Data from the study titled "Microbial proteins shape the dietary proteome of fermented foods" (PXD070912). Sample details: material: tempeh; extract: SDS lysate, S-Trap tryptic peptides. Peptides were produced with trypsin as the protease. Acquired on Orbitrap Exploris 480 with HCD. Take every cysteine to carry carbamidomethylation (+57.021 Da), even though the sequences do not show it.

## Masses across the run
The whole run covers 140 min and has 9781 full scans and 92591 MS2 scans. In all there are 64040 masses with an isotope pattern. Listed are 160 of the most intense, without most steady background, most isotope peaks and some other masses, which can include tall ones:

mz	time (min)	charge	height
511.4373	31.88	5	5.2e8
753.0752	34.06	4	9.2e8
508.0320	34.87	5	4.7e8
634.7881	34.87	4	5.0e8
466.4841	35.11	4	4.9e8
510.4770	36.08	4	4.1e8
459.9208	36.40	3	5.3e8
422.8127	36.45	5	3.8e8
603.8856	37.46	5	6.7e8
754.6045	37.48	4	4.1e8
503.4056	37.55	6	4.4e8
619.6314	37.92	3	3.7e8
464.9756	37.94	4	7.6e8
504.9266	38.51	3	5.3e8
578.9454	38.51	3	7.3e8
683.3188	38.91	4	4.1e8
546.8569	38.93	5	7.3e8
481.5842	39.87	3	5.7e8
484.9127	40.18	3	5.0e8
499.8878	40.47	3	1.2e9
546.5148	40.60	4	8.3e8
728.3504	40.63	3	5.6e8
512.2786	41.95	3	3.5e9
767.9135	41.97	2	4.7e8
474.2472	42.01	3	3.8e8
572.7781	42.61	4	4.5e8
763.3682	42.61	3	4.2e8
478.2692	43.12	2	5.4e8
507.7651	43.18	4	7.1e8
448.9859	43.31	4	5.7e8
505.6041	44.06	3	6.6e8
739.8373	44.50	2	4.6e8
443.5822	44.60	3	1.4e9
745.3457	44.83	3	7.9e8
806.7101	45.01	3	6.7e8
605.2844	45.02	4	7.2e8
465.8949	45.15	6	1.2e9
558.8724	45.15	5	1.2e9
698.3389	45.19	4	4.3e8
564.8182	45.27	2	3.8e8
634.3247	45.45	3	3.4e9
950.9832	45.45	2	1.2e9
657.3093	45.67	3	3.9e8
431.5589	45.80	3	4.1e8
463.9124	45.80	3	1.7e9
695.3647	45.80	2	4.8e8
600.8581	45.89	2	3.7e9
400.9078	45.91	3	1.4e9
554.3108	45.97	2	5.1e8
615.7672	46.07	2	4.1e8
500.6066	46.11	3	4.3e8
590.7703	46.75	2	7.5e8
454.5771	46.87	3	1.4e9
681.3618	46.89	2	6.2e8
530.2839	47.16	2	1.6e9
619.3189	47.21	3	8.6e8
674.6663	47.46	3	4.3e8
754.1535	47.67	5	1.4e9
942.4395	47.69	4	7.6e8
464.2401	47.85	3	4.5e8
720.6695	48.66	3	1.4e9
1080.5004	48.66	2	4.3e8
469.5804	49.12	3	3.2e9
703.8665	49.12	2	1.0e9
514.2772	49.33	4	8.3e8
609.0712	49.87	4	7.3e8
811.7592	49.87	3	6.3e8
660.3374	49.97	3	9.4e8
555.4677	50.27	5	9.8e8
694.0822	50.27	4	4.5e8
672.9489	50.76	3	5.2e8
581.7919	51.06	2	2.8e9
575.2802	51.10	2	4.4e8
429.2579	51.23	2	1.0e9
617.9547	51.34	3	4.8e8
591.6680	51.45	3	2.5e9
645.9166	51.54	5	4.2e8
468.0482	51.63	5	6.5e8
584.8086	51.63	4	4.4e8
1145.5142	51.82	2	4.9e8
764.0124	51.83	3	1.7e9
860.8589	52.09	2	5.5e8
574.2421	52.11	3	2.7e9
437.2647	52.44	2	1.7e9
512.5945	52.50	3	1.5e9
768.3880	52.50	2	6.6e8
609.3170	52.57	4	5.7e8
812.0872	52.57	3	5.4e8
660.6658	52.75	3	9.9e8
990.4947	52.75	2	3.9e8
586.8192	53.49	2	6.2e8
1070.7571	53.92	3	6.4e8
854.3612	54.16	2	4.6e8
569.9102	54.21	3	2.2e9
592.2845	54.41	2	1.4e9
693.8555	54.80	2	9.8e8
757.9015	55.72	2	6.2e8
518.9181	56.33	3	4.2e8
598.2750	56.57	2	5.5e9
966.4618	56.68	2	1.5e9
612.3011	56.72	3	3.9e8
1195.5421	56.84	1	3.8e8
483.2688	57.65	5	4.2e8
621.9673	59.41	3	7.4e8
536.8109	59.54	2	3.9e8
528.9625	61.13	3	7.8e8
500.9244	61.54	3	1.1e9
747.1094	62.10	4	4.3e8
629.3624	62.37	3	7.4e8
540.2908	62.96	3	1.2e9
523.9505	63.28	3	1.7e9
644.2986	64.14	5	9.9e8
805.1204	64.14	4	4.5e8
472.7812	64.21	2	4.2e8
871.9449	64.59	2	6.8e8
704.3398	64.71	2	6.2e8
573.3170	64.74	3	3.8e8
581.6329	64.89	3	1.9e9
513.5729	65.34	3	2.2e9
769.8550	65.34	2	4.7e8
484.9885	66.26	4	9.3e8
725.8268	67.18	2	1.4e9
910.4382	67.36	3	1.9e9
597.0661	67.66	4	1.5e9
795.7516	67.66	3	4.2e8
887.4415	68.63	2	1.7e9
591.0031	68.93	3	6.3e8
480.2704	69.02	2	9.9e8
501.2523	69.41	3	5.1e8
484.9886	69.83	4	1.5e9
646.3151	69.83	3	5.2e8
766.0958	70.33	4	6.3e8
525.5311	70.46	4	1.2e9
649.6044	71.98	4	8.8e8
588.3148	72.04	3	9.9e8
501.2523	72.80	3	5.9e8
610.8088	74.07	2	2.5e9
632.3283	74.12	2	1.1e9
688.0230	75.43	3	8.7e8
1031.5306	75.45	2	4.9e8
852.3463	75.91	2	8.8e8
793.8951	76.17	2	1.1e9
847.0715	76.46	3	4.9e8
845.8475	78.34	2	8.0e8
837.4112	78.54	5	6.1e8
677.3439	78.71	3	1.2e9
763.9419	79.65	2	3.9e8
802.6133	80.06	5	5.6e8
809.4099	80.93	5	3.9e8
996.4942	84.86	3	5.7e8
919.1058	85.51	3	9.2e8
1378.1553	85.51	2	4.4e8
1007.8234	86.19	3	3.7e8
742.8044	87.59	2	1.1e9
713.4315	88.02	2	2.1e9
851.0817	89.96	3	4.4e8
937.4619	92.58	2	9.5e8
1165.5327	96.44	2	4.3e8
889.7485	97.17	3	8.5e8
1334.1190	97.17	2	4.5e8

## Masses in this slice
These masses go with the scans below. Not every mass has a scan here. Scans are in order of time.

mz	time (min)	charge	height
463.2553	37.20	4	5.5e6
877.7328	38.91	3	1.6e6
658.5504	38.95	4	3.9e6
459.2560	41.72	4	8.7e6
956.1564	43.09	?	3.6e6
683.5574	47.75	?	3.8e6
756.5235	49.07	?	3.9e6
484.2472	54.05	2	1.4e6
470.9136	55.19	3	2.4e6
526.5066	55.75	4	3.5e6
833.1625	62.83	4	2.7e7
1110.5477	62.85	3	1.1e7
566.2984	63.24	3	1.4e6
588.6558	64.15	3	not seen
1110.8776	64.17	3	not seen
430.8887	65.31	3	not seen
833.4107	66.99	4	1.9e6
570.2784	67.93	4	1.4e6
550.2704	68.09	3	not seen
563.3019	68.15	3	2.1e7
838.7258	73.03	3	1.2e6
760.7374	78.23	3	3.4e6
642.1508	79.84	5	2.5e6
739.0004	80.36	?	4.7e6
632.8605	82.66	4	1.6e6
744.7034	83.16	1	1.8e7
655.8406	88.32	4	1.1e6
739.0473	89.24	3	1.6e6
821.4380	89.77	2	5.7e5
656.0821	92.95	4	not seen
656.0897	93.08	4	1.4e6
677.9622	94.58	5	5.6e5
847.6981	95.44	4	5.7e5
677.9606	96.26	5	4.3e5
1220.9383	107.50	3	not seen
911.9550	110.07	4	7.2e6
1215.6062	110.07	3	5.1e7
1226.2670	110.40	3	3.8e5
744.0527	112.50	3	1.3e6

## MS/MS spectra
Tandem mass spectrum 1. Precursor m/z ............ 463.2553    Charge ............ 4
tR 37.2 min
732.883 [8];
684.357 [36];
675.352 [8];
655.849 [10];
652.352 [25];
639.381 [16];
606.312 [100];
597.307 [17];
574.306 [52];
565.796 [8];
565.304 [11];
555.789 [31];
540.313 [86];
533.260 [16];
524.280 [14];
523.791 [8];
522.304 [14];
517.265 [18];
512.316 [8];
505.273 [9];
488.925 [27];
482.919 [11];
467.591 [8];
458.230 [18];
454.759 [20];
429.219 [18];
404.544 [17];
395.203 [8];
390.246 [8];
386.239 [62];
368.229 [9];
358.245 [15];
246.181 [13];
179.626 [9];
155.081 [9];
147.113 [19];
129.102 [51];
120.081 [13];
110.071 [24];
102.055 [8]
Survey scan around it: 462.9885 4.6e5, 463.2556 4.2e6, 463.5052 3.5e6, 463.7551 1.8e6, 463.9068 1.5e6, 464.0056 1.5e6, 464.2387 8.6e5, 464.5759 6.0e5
Matched peaks:
- immonium H, 110.071
- y1-H2O, 129.102
- y1, 147.113
- internal PG, 155.081
- y2, 246.181
- a4, 358.245
- b4-H2O, 368.229
- b4, 386.239
- y10+++, 404.544
- y7++, 454.759
- y13+++, 488.925
- a6, 512.316
- b6-H2O, 522.304
- y9-CH4SO++, 523.791
- b6, 540.313
- y9++, 555.789
- y10-H2O++, 597.307
- y10++, 606.312
- b7, 639.381
- y11++, 655.849
- y12-H2O++, 675.352
- y12++, 684.357
- y13++, 732.883
Rank 1: KGSIPGVTSDHM(+15.99)KLHVK
Match confidence: 98%

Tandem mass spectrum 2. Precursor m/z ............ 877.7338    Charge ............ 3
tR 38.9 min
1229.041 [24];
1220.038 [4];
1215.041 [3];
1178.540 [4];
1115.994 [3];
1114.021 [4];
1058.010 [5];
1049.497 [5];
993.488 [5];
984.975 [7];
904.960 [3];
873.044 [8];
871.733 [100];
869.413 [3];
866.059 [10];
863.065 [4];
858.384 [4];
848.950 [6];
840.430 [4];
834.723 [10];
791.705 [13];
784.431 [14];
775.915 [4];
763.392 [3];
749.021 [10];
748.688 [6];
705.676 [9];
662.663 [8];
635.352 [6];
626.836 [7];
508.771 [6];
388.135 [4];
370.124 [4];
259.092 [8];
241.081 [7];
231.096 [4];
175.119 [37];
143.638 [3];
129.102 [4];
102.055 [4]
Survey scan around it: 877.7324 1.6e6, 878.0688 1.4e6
Matched peaks:
- a1, 102.055
- y1, 175.119
- a2, 231.096
- b2-H2O, 241.081
- b2, 259.092
- b3-H2O, 370.124
- b3, 388.135
- y8++, 508.771
- y10-NH3++, 626.836
- y10++, 635.352
- y18+++, 748.688
- y18+++ 13C, 749.021
- y6, 763.392
- y13-NH3++, 775.915
- y13++, 784.431
- y19+++, 791.705
- y20+++, 834.723
- y14-NH3++, 840.430
- y14++, 848.950
- precursor-H2O+++, 871.733
- y15-NH3++, 904.960
- y16-NH3++, 984.975
- y16++, 993.488
- y17-NH3++, 1049.497
- y17++, 1058.010
- y18-NH3++, 1114.021
- b18++, 1115.994
- y19-NH3++, 1178.540
- b20-H2O++, 1220.038
- b20++, 1229.041
Rank 1: EEEEECEEGQIPRPRPQHPER
Match confidence: 99%

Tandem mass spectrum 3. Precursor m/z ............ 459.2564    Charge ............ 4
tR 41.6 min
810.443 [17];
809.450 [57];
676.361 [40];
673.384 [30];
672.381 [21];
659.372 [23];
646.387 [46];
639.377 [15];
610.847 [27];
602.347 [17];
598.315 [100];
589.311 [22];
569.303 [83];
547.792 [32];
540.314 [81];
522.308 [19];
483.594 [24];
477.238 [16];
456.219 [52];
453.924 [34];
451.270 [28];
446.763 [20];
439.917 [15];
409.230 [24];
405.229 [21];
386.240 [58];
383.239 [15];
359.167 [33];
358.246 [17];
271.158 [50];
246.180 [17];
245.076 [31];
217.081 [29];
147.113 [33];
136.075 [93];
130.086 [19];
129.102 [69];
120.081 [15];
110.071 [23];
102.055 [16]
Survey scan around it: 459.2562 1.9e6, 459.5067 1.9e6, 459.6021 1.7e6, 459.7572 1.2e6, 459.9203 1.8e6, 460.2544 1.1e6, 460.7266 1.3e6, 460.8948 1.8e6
Compared with scan 1, this peptide measures about 16.00 Da lighter. The peaks in common include that scan's b4, b6, b7, y1 and y2. Shifted by that mass, divided by the ion's charge: that scan's y7++ to 446.763, y9++ to 547.792, y10++ to 598.315, y12++ to 676.361, y13+++ to 483.594.
Matched peaks:
- immonium H, 110.071
- y1-H2O, 129.102
- y1-NH3, 130.086
- y1, 147.113
- y2, 246.180
- a4, 358.246
- y3, 383.239
- b4, 386.240
- b9-H2O++, 405.229
- y7++, 446.763
- y13+++, 483.594
- b6-H2O, 522.308
- b6, 540.314
- y9++, 547.792
- y16+++, 569.303
- y10-H2O++, 589.311
- y10++, 598.315
- b7, 639.377
- y12++, 676.361
- b9-H2O, 809.450
Rank 1: KGSIPGVTSDHMKLHVK
Match confidence: 99%

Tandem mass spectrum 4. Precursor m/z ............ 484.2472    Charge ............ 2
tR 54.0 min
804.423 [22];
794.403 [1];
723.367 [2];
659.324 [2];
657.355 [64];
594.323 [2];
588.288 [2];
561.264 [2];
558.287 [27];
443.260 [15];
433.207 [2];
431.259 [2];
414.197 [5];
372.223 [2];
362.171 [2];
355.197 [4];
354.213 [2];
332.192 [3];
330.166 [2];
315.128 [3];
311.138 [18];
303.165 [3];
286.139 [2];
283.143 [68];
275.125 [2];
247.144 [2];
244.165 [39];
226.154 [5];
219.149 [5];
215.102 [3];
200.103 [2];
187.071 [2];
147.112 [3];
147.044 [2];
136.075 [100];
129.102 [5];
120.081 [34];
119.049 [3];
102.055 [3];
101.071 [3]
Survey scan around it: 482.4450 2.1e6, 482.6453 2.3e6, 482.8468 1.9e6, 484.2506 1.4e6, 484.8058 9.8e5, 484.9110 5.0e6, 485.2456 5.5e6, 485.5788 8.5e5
Matched peaks:
- immonium Q, 101.071
- immonium F, 120.081
- y1-H2O, 129.102
- immonium Y, 136.075
- y1, 147.112
- internal DA, 187.071
- internal AQ, 200.103
- internal VD, 215.102
- internal FV-CO, 219.149
- y2-H2O, 226.154
- y2, 244.165
- internal FV, 247.144
- a2, 283.143
- internal VDA, 286.139
- b2, 311.138
- internal DAQ, 315.128
- y3-H2O, 354.213
- y3-NH3, 355.197
- internal FVD, 362.171
- y3, 372.223
- internal VDAQ, 414.197
- internal FVDA, 433.207
- y4, 443.260
- y5, 558.287
- y6, 657.355
- y7, 804.423
Rank 1: YFVDAQPK
Match confidence: 99%

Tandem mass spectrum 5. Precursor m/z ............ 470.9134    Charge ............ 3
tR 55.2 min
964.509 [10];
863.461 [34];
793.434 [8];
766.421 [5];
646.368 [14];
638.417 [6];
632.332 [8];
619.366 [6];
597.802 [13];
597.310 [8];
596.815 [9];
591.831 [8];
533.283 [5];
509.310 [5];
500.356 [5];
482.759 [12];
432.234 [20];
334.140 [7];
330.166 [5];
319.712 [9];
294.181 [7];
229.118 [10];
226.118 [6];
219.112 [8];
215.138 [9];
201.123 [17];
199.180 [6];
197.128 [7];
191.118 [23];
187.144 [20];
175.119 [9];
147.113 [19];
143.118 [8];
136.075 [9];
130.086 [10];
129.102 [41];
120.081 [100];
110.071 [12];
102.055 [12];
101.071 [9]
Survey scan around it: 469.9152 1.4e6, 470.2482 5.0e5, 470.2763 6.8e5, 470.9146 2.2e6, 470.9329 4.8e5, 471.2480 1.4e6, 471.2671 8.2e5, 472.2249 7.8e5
Matched peaks:
- immonium Q, 101.071
- immonium E, 102.055
- immonium F, 120.081
- y1-H2O, 129.102
- y1-NH3, 130.086
- y1, 147.113
- internal IT-CO, 187.144
- a2, 191.118
- internal IT-H2O, 197.128
- internal DI-CO, 201.123
- internal IT, 215.138
- b2, 219.112
- internal PQ, 226.118
- internal DI, 229.118
- internal DIT, 330.166
- b3, 334.140
- y7++, 432.234
- y8++, 482.759
- y4, 509.310
- y10++, 596.815
- y11++, 632.332
- y7, 863.461
- y8, 964.509
Rank 1: FADITPQEFSKK
Match confidence: 99%

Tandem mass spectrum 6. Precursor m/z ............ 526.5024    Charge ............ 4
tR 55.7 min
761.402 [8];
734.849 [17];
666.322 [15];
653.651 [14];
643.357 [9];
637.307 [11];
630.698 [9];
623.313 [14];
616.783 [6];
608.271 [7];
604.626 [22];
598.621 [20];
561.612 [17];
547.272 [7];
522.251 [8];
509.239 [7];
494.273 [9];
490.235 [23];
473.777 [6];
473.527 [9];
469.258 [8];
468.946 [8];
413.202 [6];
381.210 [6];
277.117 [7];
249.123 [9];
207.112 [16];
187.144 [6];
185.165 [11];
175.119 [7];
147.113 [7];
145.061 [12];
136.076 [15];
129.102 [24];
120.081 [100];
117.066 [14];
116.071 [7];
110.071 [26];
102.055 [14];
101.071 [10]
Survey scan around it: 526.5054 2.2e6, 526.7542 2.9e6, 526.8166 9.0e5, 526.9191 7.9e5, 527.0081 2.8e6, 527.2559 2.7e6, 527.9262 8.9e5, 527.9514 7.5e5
Matched peaks:
- immonium Q, 101.071
- immonium E, 102.055
- immonium H, 110.071
- a2, 117.066
- immonium F, 120.081
- b2, 145.061
- y1, 175.119
- internal FE-CO, 249.123
- internal FE, 277.117
- y13+++, 490.235
- y4, 494.273
- precursor-NH3++++, 522.251
- y15+++, 561.612
- y16+++, 604.626
- y11-NH3++, 608.271
- y11++, 616.783
- y5, 623.313
- y17+++, 653.651
- y12++, 666.322
- y13++, 734.849
Rank 1: GSFETIHVQDATGHEFATR
Match confidence: 99%

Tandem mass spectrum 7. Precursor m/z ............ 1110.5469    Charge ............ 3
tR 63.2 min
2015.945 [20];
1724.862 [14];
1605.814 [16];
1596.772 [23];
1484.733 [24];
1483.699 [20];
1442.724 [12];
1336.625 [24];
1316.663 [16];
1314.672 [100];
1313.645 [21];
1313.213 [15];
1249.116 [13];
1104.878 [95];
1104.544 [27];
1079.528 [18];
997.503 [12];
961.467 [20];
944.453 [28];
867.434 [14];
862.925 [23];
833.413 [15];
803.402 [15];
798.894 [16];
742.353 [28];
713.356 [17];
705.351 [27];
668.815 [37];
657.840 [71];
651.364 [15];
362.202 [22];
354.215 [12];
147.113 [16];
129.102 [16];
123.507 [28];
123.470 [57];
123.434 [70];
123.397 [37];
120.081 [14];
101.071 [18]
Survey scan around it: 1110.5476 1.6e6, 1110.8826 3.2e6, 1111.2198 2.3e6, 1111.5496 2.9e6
Matched peaks:
- immonium Q, 101.071
- immonium F, 120.081
- y1-H2O, 129.102
- y1, 147.113
- internal PQK, 354.215
- y3, 362.202
- b5, 651.364
- y12++, 657.840
- b11++, 668.815
- y7, 705.351
- y13-NH3++, 713.356
- b12++, 742.353
- b13++, 798.894
- y14++, 803.402
- y8, 833.413
- b14++, 862.925
- y15++, 867.434
- b15++, 944.453
- y9, 961.467
- y17++, 997.503
- b9, 1079.528
- precursor-H2O+++, 1104.544
- precursor-NH3+++, 1104.878
- b20++, 1249.116
- y12, 1314.672
- b11, 1336.625
- y13, 1442.724
- b12, 1483.699
- b25++, 1484.733
- b13, 1596.772
- y14, 1605.814
- b14, 1724.862
- b16, 2015.945
Rank 1: RFYLAGNQEQEFLQYQPQKQQGGTQSQK
Match confidence: 90%

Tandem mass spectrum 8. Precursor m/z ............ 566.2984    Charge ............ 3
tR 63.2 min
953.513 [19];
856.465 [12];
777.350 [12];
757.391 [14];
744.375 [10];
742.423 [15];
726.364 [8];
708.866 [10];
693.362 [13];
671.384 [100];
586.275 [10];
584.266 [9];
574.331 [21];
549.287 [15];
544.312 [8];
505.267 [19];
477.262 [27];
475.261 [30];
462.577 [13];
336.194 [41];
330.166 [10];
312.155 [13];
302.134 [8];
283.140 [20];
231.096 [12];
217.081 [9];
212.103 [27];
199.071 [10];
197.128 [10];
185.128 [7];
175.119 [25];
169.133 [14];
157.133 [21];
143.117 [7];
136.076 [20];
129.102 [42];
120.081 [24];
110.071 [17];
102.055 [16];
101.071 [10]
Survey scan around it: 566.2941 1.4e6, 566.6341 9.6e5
Matched peaks:
- immonium Q, 101.071
- a1, 102.055
- internal PV-CO, 169.133
- y1, 175.119
- internal PV, 197.128
- b2-H2O, 199.071
- internal PN, 212.103
- b2, 217.081
- internal TE, 231.096
- internal APN, 283.140
- internal TEA, 302.134
- b3-H2O, 312.155
- b3, 330.166
- y6++, 336.194
- y4, 475.261
- y9++, 477.262
- y5, 574.331
- y6, 671.384
- b7-H2O, 726.364
- y7, 742.423
- b7, 744.375
- y8, 856.465
- y9, 953.513
Rank 1: ESLITEAPNAPVTAQR
Match confidence: 99%

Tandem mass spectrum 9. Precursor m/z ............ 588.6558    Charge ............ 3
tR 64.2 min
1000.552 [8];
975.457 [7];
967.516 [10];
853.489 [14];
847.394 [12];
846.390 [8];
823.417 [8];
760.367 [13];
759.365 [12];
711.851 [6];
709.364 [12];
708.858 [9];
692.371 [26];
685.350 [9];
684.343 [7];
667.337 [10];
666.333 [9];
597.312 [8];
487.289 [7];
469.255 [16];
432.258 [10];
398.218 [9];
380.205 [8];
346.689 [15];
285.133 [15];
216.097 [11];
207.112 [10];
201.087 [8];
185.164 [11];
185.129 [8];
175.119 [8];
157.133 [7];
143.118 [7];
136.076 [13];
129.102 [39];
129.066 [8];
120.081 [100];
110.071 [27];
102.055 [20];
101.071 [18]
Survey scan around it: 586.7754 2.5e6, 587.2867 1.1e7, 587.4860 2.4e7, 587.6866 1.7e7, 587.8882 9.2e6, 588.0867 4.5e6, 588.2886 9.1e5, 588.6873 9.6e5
Matched peaks:
- immonium E, 102.055
- immonium F, 120.081
- immonium Y, 136.076
- y1, 175.119
- y5++, 346.689
- y3, 432.258
- y5, 692.371
- b8, 853.489
- b9, 1000.552
Rank 1: NLIREVAGFAPYEKR with an M+1 precursor
Match confidence: 75%
Alternatives: another sequence or form (prob. 25%)

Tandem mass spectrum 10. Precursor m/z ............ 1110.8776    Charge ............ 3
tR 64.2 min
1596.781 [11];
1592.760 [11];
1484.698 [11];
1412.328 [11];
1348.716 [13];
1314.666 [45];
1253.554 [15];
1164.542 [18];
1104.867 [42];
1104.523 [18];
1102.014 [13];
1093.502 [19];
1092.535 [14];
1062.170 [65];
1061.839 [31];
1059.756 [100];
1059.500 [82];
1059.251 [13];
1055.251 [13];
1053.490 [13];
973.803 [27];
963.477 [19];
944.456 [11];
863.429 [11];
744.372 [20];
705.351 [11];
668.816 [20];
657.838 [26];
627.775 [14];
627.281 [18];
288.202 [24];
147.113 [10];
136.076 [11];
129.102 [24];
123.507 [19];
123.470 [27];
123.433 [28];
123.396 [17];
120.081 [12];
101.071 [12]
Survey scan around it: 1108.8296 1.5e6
Matched peaks:
- immonium Q, 101.071
- immonium F, 120.081
- y1-H2O, 129.102
- immonium Y, 136.076
- y1, 147.113
- y12++, 657.838
- b11++, 668.816
- y7, 705.351
- b15++, 944.456
- precursor-H2O+++, 1104.523
- precursor-NH3+++, 1104.867
- y12, 1314.666
- b25++, 1484.698
- b13, 1596.781
Rank 1: RFYLAGNQEQEFLQYQPQKQQGGTQSQK with an M+1 precursor
Match confidence: 40%
Alternatives: RFYLAGNQEQEFLQYQ(+0.98)PQKQQGGTQSQK (prob. 35%); RFYLAGNQEQEFLQ(+0.98)YQPQKQQGGTQSQK (prob. 15%); another sequence or form (prob. 10%)

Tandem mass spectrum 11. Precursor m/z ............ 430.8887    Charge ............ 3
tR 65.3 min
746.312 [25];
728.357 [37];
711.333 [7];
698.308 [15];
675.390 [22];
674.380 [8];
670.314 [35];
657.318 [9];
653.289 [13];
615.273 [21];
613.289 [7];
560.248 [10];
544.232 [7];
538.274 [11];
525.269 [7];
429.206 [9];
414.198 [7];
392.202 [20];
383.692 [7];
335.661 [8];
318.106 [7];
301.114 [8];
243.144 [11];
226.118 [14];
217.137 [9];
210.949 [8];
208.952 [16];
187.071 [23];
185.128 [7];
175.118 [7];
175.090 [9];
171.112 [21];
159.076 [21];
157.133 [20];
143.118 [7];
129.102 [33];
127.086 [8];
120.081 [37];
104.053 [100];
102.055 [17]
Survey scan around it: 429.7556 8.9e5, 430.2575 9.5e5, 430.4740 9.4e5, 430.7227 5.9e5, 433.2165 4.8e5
Matched peaks: nothing assigned
Rank 1: none found

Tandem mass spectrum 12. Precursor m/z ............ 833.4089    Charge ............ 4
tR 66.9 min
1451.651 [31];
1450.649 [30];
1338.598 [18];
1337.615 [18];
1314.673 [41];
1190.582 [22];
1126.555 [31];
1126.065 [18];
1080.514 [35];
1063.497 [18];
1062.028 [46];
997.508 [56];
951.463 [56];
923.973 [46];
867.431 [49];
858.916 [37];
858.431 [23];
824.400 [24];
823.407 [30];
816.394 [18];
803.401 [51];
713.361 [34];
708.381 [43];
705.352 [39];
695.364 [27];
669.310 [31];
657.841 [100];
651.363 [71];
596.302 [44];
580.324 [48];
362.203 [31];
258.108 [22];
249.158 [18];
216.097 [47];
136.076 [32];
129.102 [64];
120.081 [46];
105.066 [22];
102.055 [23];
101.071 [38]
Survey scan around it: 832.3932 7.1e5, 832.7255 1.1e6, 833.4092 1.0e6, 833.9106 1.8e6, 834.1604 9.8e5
Relative to scan 7, the neutral mass is about 0.99 Da heavier. Shared peaks include scan 7's b5, y3, y7, y12, y12++, y14++, y15++ and y17++. Shifted by that mass, divided by the ion's charge: scan 7's b9 to 1080.514, b11 to 1337.615, b11++ to 669.310.
Matched peaks:
- immonium Q, 101.071
- immonium E, 102.055
- immonium F, 120.081
- y1-H2O, 129.102
- immonium Y, 136.076
- internal QS, 216.097
- internal QE, 258.108
- y3, 362.203
- b4, 580.324
- b5, 651.363
- y12++, 657.841
- b11++, 669.310
- y7, 705.352
- b6, 708.381
- y13-NH3++, 713.361
- y14++, 803.401
- b7, 823.407
- y15-H2O++, 858.431
- y15-NH3++, 858.916
- y15++, 867.431
- y16++, 923.973
- b8, 951.463
- y17++, 997.508
- y18++, 1062.028
- b9, 1080.514
- y19++, 1126.065
- y20++, 1190.582
- y12, 1314.673
- b11, 1337.615
Rank 1: RFYLAGN(+0.98)QEQEFLQYQPQKQQGGTQSQK
Match confidence: 98%

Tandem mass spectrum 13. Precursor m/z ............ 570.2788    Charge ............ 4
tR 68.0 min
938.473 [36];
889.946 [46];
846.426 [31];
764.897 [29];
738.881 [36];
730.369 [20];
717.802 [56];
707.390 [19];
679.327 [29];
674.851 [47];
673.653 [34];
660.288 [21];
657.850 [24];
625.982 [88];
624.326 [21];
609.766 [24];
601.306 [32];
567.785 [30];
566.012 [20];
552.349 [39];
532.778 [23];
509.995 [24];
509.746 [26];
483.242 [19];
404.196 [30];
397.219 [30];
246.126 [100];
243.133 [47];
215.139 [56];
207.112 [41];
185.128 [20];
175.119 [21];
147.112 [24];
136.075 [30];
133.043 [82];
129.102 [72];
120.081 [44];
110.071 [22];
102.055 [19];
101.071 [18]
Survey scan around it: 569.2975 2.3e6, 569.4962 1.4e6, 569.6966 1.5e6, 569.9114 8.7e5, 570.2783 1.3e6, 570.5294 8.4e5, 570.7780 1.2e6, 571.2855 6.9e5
Matched peaks:
- immonium E, 102.055
- immonium H, 110.071
- immonium C(cam), 133.043
- immonium Y, 136.075
- y1, 175.119
- a2, 215.139
- b2, 243.133
- y6++, 397.219
- y8++, 483.242
- y17++++, 509.746
- y17++++ 13C, 509.995
- y9++, 532.778
- y10++, 601.306
- y16+++, 625.982
- y11++, 657.850
- y17+++, 679.327
- y12++, 707.390
- y13++, 764.897
- y14++, 846.426
- y15++, 889.946
- y16++, 938.473
Rank 1: IECPSYDVIHVGN(+0.98)GYEIRR
Match confidence: 95%

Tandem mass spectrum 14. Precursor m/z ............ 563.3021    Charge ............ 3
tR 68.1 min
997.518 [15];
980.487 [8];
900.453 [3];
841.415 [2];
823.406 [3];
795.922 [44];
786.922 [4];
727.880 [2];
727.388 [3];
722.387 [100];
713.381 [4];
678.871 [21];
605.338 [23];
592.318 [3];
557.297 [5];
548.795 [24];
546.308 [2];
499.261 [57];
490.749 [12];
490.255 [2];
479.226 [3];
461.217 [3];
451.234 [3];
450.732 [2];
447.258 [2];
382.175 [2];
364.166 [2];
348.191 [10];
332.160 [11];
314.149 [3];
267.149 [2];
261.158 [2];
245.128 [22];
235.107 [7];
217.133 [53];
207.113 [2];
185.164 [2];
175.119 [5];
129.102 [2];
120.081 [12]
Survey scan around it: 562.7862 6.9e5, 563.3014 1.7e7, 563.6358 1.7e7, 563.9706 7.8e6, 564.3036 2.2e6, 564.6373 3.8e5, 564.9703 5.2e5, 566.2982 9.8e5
Matched peaks:
- immonium F, 120.081
- y1, 175.119
- internal FS-CO, 207.113
- a2, 217.133
- internal FS, 235.107
- b2, 245.128
- internal FL, 261.158
- b3-H2O, 314.149
- b3, 332.160
- internal SFL, 348.191
- internal FSF-H2O, 364.166
- internal FSF, 382.175
- internal SFLV, 447.258
- y7++, 450.732
- a4, 451.234
- b4-H2O, 461.217
- b4, 479.226
- y8-H2O++, 490.255
- y8-NH3++, 490.749
- y8++, 499.261
- y4, 546.308
- y9++, 548.795
- precursor-H2O+++, 557.297
- b5, 592.318
- y10++, 605.338
- y11++, 678.871
- y12-H2O++, 713.381
- y12++, 722.387
- y13-H2O++, 786.922
- y13++, 795.922
- y8-NH3, 980.487
- y8, 997.518
Rank 1: PFSFLVPPQESQRR
Match confidence: 99%

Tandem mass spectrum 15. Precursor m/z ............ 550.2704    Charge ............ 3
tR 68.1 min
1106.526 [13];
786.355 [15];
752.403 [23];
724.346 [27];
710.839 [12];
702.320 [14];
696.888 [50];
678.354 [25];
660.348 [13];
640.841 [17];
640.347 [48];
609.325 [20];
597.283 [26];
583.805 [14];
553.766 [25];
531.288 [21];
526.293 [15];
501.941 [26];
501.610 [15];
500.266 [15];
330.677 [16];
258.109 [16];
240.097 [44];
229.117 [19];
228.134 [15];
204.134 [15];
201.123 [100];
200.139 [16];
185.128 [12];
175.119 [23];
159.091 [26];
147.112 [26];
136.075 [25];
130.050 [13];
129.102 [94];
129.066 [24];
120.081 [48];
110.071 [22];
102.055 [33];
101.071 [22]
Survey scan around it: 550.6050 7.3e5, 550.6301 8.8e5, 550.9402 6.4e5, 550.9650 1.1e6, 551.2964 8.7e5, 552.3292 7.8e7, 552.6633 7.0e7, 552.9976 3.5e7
Matched peaks:
- immonium H, 110.071
- y1-H2O, 129.102
- immonium Y, 136.075
- y1, 147.112
- a2, 201.123
- y2, 204.134
- b2, 229.117
- y9++, 553.766
- y10++, 597.283
- y12++, 710.839
- y9, 1106.526
Rank 1: DLNLSPNHYDLYGK
Match confidence: 90%

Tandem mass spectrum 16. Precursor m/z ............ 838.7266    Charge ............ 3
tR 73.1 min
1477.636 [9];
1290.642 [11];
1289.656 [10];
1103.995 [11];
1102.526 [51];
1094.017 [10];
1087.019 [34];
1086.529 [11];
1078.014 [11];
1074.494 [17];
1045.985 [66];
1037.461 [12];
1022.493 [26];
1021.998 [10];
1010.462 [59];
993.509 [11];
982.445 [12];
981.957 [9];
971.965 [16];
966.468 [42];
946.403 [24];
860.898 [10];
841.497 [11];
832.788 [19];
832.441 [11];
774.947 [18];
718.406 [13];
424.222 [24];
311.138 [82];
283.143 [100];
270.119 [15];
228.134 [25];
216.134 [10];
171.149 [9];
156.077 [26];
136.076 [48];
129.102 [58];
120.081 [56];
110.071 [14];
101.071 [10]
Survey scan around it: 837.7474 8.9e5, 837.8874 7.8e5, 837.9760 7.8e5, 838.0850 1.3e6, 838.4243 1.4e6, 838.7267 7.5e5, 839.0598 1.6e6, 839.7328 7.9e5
Matched peaks:
- immonium Q, 101.071
- immonium H, 110.071
- immonium F, 120.081
- immonium Y, 136.076
- y1, 156.077
- y3, 270.119
- a2, 283.143
- b2, 311.138
- b3, 424.222
- y14++, 860.898
- y8, 946.403
- y16++, 981.957
- y17++, 1010.462
- y18-NH3++, 1037.461
- y18++, 1045.985
- y9, 1074.494
- y19-NH3++, 1094.017
- y19++, 1102.526
Rank 1: FYLAGNQEQEFLKYQQEQGGH
Match confidence: 90%

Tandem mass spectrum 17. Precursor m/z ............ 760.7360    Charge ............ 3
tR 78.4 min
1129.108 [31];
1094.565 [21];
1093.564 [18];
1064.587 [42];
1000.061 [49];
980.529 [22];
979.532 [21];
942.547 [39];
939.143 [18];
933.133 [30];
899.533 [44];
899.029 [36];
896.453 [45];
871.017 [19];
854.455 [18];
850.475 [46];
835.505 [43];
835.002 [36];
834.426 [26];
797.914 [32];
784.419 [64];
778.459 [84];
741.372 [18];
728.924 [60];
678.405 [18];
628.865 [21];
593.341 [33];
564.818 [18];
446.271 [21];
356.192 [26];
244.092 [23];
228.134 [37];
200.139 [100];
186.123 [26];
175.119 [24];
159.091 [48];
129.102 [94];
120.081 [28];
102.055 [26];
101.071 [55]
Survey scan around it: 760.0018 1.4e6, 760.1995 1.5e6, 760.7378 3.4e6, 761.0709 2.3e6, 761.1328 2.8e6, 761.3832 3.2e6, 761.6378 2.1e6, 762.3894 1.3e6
Matched peaks:
- immonium Q, 101.071
- immonium E, 102.055
- immonium F, 120.081
- y1, 175.119
- b2, 186.123
- y4, 446.271
- y5, 593.341
- y8, 850.475
- y9, 979.532
- y9 13C, 980.529
- y10, 1093.564
- y10 13C, 1094.565
Rank 1: GKLEKLFDQQNEGSIFAISR
Match confidence: 90%

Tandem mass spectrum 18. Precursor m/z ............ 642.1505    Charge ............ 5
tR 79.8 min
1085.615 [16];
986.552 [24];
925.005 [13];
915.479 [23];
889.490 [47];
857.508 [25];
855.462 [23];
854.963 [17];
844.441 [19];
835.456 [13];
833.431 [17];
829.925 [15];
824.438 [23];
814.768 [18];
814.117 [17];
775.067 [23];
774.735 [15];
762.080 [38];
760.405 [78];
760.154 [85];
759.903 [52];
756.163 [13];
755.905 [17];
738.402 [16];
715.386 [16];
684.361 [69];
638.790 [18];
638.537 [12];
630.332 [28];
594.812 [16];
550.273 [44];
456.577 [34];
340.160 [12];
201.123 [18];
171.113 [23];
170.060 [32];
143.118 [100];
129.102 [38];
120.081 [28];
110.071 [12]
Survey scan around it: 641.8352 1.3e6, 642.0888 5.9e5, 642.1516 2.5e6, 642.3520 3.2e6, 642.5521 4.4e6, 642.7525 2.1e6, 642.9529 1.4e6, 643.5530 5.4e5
Matched peaks:
- immonium H, 110.071
- immonium F, 120.081
- a2, 143.118
- b2, 171.113
- internal IS, 201.123
- internal PNQ, 340.160
- y12+++, 456.577
- y12++, 684.361
- b15++, 715.386
- y21+++, 738.402
- y22+++, 762.080
- y24+++, 814.117
- b8, 824.438
- y7, 844.441
- b18-H2O++, 854.963
- b18-NH3++, 855.462
- y16++, 889.490
- y8, 915.479
- y17++, 925.005
Rank 1: GLPRNTQGVAGLGHAPISLPNQLASHFGLQR
Match confidence: 90%

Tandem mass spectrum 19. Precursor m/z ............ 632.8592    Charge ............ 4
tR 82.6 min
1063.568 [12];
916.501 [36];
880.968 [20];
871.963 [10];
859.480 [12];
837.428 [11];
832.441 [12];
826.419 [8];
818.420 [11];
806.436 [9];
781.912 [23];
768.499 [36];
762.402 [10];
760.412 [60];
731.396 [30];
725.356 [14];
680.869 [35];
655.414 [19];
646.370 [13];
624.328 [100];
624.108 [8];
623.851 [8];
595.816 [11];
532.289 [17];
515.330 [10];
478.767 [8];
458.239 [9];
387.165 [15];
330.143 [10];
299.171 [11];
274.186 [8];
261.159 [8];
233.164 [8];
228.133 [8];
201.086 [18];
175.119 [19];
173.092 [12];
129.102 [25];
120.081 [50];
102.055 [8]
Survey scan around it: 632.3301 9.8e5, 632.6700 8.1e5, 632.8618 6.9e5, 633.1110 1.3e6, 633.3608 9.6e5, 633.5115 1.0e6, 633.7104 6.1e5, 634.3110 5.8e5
Matched peaks:
- immonium F, 120.081
- internal TA, 173.092
- y1, 175.119
- internal LN, 228.133
- y8++, 478.767
- y10++, 595.816
- y11++, 624.328
- b6, 655.414
- y12++, 680.869
- y13++, 731.396
- b7, 768.499
- y14++, 781.912
- y15++, 832.441
- y7, 859.480
- y16-H2O++, 871.963
- y16++, 880.968
Rank 1: KLNLSVLPTTTIGSFPQTADLRR
Match confidence: 99%
Probably co-isolated: EAFGVNMQIVR (2+, m/z 632.33): b2 201.086, y2 274.186, y4 515.330, y5 646.370, y6 760.412, y8 916.501, y9 1063.568

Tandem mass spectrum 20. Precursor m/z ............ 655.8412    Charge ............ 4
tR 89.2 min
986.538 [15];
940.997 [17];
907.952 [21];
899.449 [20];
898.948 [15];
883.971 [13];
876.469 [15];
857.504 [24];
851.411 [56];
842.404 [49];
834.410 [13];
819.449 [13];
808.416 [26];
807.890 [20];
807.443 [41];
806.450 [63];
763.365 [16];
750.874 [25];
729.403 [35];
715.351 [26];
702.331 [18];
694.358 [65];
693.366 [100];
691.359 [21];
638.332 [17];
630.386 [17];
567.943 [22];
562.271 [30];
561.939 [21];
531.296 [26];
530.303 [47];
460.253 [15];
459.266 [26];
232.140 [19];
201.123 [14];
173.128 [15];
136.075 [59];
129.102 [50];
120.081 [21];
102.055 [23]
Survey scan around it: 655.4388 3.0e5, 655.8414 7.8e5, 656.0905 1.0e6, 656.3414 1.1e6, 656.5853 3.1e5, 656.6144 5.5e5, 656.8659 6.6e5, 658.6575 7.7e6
Matched peaks:
- immonium F, 120.081
- immonium Y, 136.075
- internal SI-CO, 173.128
- internal SI, 201.123
- y2, 232.140
- y4, 459.266
- y5, 530.303
- b15+++, 567.943
- b6, 691.359
- y6, 693.366
- b12++, 715.351
- b13++, 750.874
- y7, 806.450
- b14++, 807.890
- b15-H2O++, 842.404
- b15++, 851.411
- b16-H2O++, 898.948
- b16-H2O++ 13C, 899.449
- b16++, 907.952
Rank 1: KNAMFVPHYNLNANSIIYALNGR
Match confidence: 90%

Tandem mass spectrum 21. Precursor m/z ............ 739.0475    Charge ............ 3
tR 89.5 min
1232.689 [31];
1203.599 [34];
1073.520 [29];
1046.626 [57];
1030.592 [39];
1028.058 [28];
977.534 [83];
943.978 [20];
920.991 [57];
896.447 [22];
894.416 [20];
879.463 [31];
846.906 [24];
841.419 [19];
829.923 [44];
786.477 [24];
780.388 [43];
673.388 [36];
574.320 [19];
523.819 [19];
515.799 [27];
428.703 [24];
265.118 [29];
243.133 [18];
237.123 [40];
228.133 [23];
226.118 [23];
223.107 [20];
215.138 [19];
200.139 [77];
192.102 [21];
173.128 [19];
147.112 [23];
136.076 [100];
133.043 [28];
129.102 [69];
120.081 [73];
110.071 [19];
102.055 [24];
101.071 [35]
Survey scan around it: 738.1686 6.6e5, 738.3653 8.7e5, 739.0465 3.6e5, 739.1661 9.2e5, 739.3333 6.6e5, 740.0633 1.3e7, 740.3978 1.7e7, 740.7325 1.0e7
Matched peaks:
- immonium Q, 101.071
- immonium E, 102.055
- immonium F, 120.081
- y1-H2O, 129.102
- immonium Y, 136.076
- y1, 147.112
- a2, 173.128
- y14++, 780.388
- y15++, 829.923
- y16++, 879.463
- y17++, 943.978
- y10, 1203.599
Rank 1: ISQEVVGDALGEEFKGYVFK
Match confidence: 90%

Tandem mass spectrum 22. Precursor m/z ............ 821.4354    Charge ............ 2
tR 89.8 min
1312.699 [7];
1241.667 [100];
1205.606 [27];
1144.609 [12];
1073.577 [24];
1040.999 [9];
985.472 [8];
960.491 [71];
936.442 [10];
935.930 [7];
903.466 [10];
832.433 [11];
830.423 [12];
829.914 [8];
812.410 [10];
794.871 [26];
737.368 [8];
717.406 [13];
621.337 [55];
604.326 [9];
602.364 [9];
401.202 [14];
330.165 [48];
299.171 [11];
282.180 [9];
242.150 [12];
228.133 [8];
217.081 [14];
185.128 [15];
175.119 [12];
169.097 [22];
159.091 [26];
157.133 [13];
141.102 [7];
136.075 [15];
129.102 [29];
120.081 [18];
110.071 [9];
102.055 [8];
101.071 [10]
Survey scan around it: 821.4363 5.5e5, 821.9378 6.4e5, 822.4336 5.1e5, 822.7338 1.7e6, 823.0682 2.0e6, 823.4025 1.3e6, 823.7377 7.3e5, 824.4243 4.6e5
Matched peaks:
- immonium Q, 101.071
- internal AP-CO, 141.102
- internal LA-CO, 157.133
- internal AP, 169.097
- y1, 175.119
- internal LA, 185.128
- b2, 217.081
- internal AIG, 242.150
- internal LAP, 282.180
- b3, 330.165
- b4, 401.202
- y5, 604.326
- y12++, 621.337
- y6, 717.406
- y7, 832.433
- y8, 903.466
- y9, 960.491
- y10, 1073.577
- y11, 1144.609
- y12, 1241.667
- y13, 1312.699
Rank 1: TDLAPAIGADLAVMQR
Match confidence: 99%

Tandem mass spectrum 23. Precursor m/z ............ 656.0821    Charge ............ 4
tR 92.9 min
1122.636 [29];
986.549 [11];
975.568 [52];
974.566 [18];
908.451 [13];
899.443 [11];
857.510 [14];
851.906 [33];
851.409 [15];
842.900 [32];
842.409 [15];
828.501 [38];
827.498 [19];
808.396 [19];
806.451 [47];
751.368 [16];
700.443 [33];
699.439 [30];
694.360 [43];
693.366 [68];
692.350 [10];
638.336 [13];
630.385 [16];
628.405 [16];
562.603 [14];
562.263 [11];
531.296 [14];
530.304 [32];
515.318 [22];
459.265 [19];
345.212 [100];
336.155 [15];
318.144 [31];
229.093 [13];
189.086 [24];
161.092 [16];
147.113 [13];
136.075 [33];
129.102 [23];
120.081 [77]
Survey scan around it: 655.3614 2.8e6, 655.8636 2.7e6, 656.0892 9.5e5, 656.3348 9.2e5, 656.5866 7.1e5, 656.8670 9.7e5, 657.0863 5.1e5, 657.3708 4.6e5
Relative to scan 20, this peptide measures about 0.96 Da heavier. The peaks in common include that scan's y4, y5, y6 and y7. Shifted by that mass, divided by the ion's charge: that scan's b13++ to 751.368, b15++ to 851.906, b16++ to 908.451.
Matched peaks:
- immonium F, 120.081
- immonium Y, 136.075
- y4, 459.265
- y5, 530.304
- b6, 692.350
- y6, 693.366
- b13++, 751.368
- y7, 806.451
- b14++, 808.396
- b15-H2O++, 842.900
- b15++, 851.906
- b16-H2O++, 899.443
- b16++, 908.451
Rank 1: KN(+0.98)AMFVPHYNLNANSIIYALNGR
Match confidence: 75%
Alternatives: another sequence or form (prob. 25%)

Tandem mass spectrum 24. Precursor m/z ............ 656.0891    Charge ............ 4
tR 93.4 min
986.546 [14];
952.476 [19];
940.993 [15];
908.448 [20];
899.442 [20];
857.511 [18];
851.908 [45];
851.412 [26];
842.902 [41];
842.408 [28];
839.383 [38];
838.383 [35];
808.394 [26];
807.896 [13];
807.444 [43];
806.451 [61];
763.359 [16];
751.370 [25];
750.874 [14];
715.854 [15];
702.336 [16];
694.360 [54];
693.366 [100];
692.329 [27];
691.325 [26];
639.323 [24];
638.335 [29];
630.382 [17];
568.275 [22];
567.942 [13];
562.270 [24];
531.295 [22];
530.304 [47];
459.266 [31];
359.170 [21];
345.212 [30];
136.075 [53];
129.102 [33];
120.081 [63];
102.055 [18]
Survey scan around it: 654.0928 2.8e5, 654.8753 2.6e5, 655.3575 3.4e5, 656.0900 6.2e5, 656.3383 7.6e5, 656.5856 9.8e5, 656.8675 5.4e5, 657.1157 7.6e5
Matched peaks:
- immonium F, 120.081
- immonium Y, 136.075
- y4, 459.266
- y5, 530.304
- b15+++, 568.275
- y6, 693.366
- b12++, 715.854
- b13++, 751.370
- y7, 806.451
- b14++, 808.394
- b15-H2O++, 842.902
- b15++, 851.908
- b16-H2O++, 899.442
- b16++, 908.448
Rank 1: KN(+0.98)AMFVPHYNLNANSIIYALNGR
Match confidence: 35%
Alternatives: KNAMFVPHYN(+0.98)LNANSIIYALNGR (prob. 25%); KNAMFVPHYNLN(+0.98)ANSIIYALNGR (prob. 20%); another sequence or form (prob. 20%)

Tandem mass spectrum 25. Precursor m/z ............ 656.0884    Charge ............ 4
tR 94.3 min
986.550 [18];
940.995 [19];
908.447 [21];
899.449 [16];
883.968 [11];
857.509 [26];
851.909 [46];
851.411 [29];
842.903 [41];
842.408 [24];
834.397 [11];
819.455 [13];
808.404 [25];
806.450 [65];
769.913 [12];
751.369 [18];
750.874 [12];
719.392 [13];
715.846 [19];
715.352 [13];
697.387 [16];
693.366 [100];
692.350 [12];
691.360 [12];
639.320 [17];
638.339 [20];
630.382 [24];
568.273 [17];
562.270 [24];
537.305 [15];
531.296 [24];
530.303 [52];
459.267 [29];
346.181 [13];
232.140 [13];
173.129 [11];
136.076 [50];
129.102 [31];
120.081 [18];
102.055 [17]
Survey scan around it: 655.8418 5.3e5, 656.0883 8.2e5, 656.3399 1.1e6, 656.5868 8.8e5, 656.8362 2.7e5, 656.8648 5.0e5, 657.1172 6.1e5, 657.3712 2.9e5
Matched peaks:
- immonium F, 120.081
- immonium Y, 136.076
- y2, 232.140
- y3, 346.181
- y4, 459.267
- y5, 530.303
- b15+++, 568.273
- b6, 691.360
- y6, 693.366
- b12++, 715.846
- b13++, 751.369
- y7, 806.450
- b15-H2O++, 842.903
- b15++, 851.909
- b16-H2O++, 899.449
- b16++, 908.447
Rank 1: KNAMFVPHYN(+0.98)LNANSIIYALNGR
Match confidence: 30%
Alternatives: KNAMFVPHYNLNAN(+0.98)SIIYALNGR (prob. 25%); KNAMFVPHYNLN(+0.98)ANSIIYALNGR (prob. 20%); KN(+0.98)AMFVPHYNLNANSIIYALNGR (prob. 15%)

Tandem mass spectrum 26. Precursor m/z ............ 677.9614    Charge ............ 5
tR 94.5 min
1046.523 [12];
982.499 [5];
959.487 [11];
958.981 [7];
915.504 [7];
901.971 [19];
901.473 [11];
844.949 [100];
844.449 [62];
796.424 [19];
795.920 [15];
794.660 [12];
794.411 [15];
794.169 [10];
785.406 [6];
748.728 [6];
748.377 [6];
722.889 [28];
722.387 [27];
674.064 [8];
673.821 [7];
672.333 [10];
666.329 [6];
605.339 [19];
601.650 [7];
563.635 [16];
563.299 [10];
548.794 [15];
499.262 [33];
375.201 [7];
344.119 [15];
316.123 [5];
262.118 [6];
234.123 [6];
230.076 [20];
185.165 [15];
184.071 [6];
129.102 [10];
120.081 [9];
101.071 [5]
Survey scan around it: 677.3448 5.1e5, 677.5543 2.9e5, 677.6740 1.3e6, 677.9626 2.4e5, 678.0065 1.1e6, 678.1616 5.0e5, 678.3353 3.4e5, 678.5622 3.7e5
Matched peaks:
- immonium Q, 101.071
- immonium F, 120.081
- y1-H2O, 129.102
- a2, 185.165
- b10-H2O++, 563.299
- b13++, 722.889
- b7-NH3, 785.406
- b8, 915.504
Rank 1: VINDRFGIVEGLMTTVHSITATQKTVDGPSAK
Match confidence: 60%
Alternatives: another sequence or form (prob. 40%)

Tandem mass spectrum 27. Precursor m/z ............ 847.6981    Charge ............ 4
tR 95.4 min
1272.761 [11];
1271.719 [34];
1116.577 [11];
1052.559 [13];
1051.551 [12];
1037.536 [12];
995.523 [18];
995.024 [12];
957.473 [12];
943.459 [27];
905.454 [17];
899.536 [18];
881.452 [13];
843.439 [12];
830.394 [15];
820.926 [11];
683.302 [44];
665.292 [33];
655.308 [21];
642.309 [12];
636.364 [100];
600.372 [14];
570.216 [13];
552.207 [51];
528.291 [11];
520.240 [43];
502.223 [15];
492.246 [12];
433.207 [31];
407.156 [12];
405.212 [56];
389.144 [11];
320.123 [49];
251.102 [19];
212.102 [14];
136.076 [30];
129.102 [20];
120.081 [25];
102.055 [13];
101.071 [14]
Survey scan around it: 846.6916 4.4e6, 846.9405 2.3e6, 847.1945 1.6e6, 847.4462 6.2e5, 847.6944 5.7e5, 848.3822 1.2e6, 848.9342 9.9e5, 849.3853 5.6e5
Matched peaks:
- immonium Q, 101.071
- immonium E, 102.055
- immonium F, 120.081
- y1-H2O, 129.102
- y16++, 820.926
- b28+++, 995.523
Rank 1: VINDRFGIVEGLMTTVHSITATQKTVDGPSAK with an M+2 precursor
Match confidence: 15%
Alternatives: VIN(+0.98)DRFGIVEGLMTTVHSITATQKTVDGPSAK with an M+1 precursor (prob. 10%); another sequence or form (prob. 75%)

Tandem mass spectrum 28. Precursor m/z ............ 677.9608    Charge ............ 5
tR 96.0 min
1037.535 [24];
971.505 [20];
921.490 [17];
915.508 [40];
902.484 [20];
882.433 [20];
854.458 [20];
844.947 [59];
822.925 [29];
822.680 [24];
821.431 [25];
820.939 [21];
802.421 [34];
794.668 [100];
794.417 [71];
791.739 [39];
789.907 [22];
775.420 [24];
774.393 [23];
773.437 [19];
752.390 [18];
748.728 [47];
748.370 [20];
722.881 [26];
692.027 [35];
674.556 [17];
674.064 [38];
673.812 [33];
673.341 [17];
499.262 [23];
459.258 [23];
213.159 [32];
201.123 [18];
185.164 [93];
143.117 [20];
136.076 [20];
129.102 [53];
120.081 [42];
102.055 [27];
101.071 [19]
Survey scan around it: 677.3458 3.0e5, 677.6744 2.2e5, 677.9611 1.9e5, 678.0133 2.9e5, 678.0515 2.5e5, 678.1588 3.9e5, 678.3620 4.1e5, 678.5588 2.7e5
Matched peaks:
- immonium Q, 101.071
- immonium E, 102.055
- immonium F, 120.081
- y1-H2O, 129.102
- a2, 185.164
- y2-NH3, 201.123
- b2, 213.159
- y5, 459.258
- internal INDR, 499.262
- y7, 673.341
- precursor-NH3^5, 674.556
- b13++, 722.881
- y15++, 752.390
- y8, 774.393
- b7, 802.421
- y16++, 820.939
- y9, 902.484
- b8, 915.508
- y19++, 971.505
Rank 1: VINDRFGIVEGLMTTVHSITATQKTVDGPSAK
Match confidence: 90%

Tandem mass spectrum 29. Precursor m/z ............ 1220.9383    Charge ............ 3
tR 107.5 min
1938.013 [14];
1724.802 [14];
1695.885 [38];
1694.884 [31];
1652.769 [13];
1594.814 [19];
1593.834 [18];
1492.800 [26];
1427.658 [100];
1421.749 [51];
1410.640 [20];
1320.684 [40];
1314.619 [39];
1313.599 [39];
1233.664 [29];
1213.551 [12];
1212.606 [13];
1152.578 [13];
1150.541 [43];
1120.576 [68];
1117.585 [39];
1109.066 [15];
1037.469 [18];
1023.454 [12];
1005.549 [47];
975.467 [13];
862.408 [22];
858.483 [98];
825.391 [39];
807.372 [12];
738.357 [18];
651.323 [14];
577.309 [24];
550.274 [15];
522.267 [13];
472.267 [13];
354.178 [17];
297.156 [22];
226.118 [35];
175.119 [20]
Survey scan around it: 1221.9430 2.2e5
Matched peaks:
- y1, 175.119
- internal PQ, 226.118
- internal PQA, 297.156
- internal PQAG, 354.178
- y3-H2O, 472.267
- b5, 550.274
- y4, 577.309
- b6, 651.323
- b7, 738.357
- b8-H2O, 807.372
- b8, 825.391
- y7, 858.483
- b16++, 862.408
- b19-NH3++, 975.467
- y8, 1005.549
- b10, 1037.469
- y21-NH3++, 1109.066
- y21++, 1117.585
- y9, 1120.576
- b11, 1150.541
- y10, 1233.664
- b12, 1313.599
- y11, 1320.684
- b13-NH3, 1410.640
- y12, 1421.749
- b13, 1427.658
- y13, 1492.800
- y14, 1593.834
- b15, 1652.769
- y15, 1694.884
- y15 13C, 1695.885
- y18, 1938.013
Rank 1: HNIGQTSSPDIYNPQAGSVTTATSLDFPALSW(+15.99)LR
Match confidence: 70%
Alternatives: another sequence or form (prob. 30%)

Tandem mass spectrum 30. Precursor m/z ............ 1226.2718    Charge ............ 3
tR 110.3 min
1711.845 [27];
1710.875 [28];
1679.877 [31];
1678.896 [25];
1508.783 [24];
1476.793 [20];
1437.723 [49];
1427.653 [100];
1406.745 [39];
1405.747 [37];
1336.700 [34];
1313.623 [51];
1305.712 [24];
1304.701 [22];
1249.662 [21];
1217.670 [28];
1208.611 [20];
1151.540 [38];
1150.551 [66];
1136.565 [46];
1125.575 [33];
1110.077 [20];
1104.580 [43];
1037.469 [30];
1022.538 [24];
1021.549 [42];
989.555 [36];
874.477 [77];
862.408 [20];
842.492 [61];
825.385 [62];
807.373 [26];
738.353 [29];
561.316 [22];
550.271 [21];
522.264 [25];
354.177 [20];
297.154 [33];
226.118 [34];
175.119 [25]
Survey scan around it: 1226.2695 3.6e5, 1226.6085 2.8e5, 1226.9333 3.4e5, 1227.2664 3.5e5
Matched peaks: nothing assigned
Rank 1: none found

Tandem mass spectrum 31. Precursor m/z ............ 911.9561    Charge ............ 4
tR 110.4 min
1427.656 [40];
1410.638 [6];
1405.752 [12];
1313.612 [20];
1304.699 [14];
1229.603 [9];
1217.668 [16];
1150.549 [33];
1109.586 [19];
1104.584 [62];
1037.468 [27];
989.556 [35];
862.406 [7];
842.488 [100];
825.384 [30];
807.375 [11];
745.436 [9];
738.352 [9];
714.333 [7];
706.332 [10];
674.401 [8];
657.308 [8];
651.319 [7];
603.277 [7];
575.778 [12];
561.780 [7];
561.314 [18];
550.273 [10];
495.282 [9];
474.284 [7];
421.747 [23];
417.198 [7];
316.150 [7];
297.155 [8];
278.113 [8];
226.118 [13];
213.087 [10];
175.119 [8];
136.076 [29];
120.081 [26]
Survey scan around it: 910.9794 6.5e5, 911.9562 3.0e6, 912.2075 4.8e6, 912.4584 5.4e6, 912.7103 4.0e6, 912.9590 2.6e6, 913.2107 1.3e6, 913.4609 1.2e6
Matched peaks:
- immonium F, 120.081
- immonium Y, 136.076
- y1, 175.119
- internal PD, 213.087
- internal PQ, 226.118
- internal YN, 278.113
- internal PQA, 297.155
- internal SLD, 316.150
- internal TSLD, 417.198
- y7++, 421.747
- y3, 474.284
- y8++, 495.282
- b5, 550.273
- y4, 561.314
- b11++, 575.778
- internal PDIYN, 603.277
- b6, 651.319
- b12++, 657.308
- y5, 674.401
- b13++, 714.333
- b7, 738.352
- y6, 745.436
- b8-H2O, 807.375
- b8, 825.384
- y7, 842.488
- b16++, 862.406
- y8, 989.556
- b10, 1037.468
- y9, 1104.584
- y21++, 1109.586
- b11, 1150.549
- y10, 1217.668
- y11, 1304.699
- b12, 1313.612
- y12, 1405.752
- b13-NH3, 1410.638
- b13, 1427.656
Rank 1: HNIGQTSSPDIYNPQAGSVTTATSLDFPALSWLR
Match confidence: 99%

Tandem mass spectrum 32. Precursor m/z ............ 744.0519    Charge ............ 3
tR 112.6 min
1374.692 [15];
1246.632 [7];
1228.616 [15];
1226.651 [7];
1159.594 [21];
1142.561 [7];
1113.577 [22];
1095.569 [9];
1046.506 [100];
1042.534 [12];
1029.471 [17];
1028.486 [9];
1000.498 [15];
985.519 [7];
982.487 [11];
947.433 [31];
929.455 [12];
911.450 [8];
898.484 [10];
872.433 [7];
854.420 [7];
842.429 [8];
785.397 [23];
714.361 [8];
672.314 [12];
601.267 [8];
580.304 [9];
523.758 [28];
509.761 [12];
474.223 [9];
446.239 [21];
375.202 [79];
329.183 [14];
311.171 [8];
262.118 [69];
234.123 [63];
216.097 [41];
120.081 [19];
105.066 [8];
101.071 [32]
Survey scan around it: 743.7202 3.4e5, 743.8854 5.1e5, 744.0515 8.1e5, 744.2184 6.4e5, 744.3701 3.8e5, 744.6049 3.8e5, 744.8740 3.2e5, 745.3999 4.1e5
Matched peaks:
- immonium Q, 101.071
- b7, 785.397
- b8-H2O, 854.420
- b8, 872.433
- b9, 985.519
- b10-H2O, 1095.569
- b10, 1113.577
- b11, 1228.616
Rank 1: ALDKDIQ(+0.98)SLQDELGAVTEKR
Match confidence: 45%
Alternatives: EDIIEFIEKNQDKPAQQGK (prob. 10%); another sequence or form (prob. 45%)

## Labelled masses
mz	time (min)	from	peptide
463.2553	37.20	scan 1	KGSIPGVTSDHM(+15.99)KLHVK
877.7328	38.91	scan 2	EEEEECEEGQIPRPRPQHPER
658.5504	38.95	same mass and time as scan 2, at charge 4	EEEEECEEGQIPRPRPQHPER
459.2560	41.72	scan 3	KGSIPGVTSDHMKLHVK
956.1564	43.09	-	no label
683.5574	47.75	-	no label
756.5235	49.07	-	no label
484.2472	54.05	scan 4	YFVDAQPK
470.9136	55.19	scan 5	FADITPQEFSKK
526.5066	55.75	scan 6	GSFETIHVQDATGHEFATR
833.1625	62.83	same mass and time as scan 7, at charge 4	RFYLAGNQEQEFLQYQPQKQQGGTQSQK
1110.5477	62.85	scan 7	RFYLAGNQEQEFLQYQPQKQQGGTQSQK
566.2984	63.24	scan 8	ESLITEAPNAPVTAQR
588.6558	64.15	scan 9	NLIREVAGFAPYEKR with an M+1 precursor (uncertain)
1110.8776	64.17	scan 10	RFYLAGNQEQEFLQYQPQKQQGGTQSQK with an M+1 precursor (modification uncertain)
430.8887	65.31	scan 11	no label
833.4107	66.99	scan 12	RFYLAGN(+0.98)QEQEFLQYQPQKQQGGTQSQK
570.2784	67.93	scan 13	IECPSYDVIHVGN(+0.98)GYEIRR
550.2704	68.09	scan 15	DLNLSPNHYDLYGK
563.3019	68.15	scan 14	PFSFLVPPQESQRR
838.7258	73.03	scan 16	FYLAGNQEQEFLKYQQEQGGH
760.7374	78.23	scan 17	GKLEKLFDQQNEGSIFAISR
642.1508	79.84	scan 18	GLPRNTQGVAGLGHAPISLPNQLASHFGLQR
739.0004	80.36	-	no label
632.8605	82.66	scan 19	KLNLSVLPTTTIGSFPQTADLRR
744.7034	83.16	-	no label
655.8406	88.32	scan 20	KNAMFVPHYNLNANSIIYALNGR
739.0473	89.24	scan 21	ISQEVVGDALGEEFKGYVFK
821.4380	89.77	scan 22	TDLAPAIGADLAVMQR
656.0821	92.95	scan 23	KN(+0.98)AMFVPHYNLNANSIIYALNGR (uncertain)
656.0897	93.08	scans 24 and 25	KN(+0.98)AMFVPHYNLNANSIIYALNGR (site uncertain)
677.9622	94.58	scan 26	VINDRFGIVEGLMTTVHSITATQKTVDGPSAK (uncertain)
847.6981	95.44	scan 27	VINDRFGIVEGLMTTVHSITATQKTVDGPSAK with an M+2 precursor (only a guess)
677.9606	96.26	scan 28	VINDRFGIVEGLMTTVHSITATQKTVDGPSAK
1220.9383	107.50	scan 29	HNIGQTSSPDIYNPQAGSVTTATSLDFPALSW(+15.99)LR (uncertain)
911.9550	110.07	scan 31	HNIGQTSSPDIYNPQAGSVTTATSLDFPALSWLR
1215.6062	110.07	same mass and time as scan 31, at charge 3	HNIGQTSSPDIYNPQAGSVTTATSLDFPALSWLR
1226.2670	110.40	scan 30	no label
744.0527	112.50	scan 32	ALDKDIQ(+0.98)SLQDELGAVTEKR (only a guess)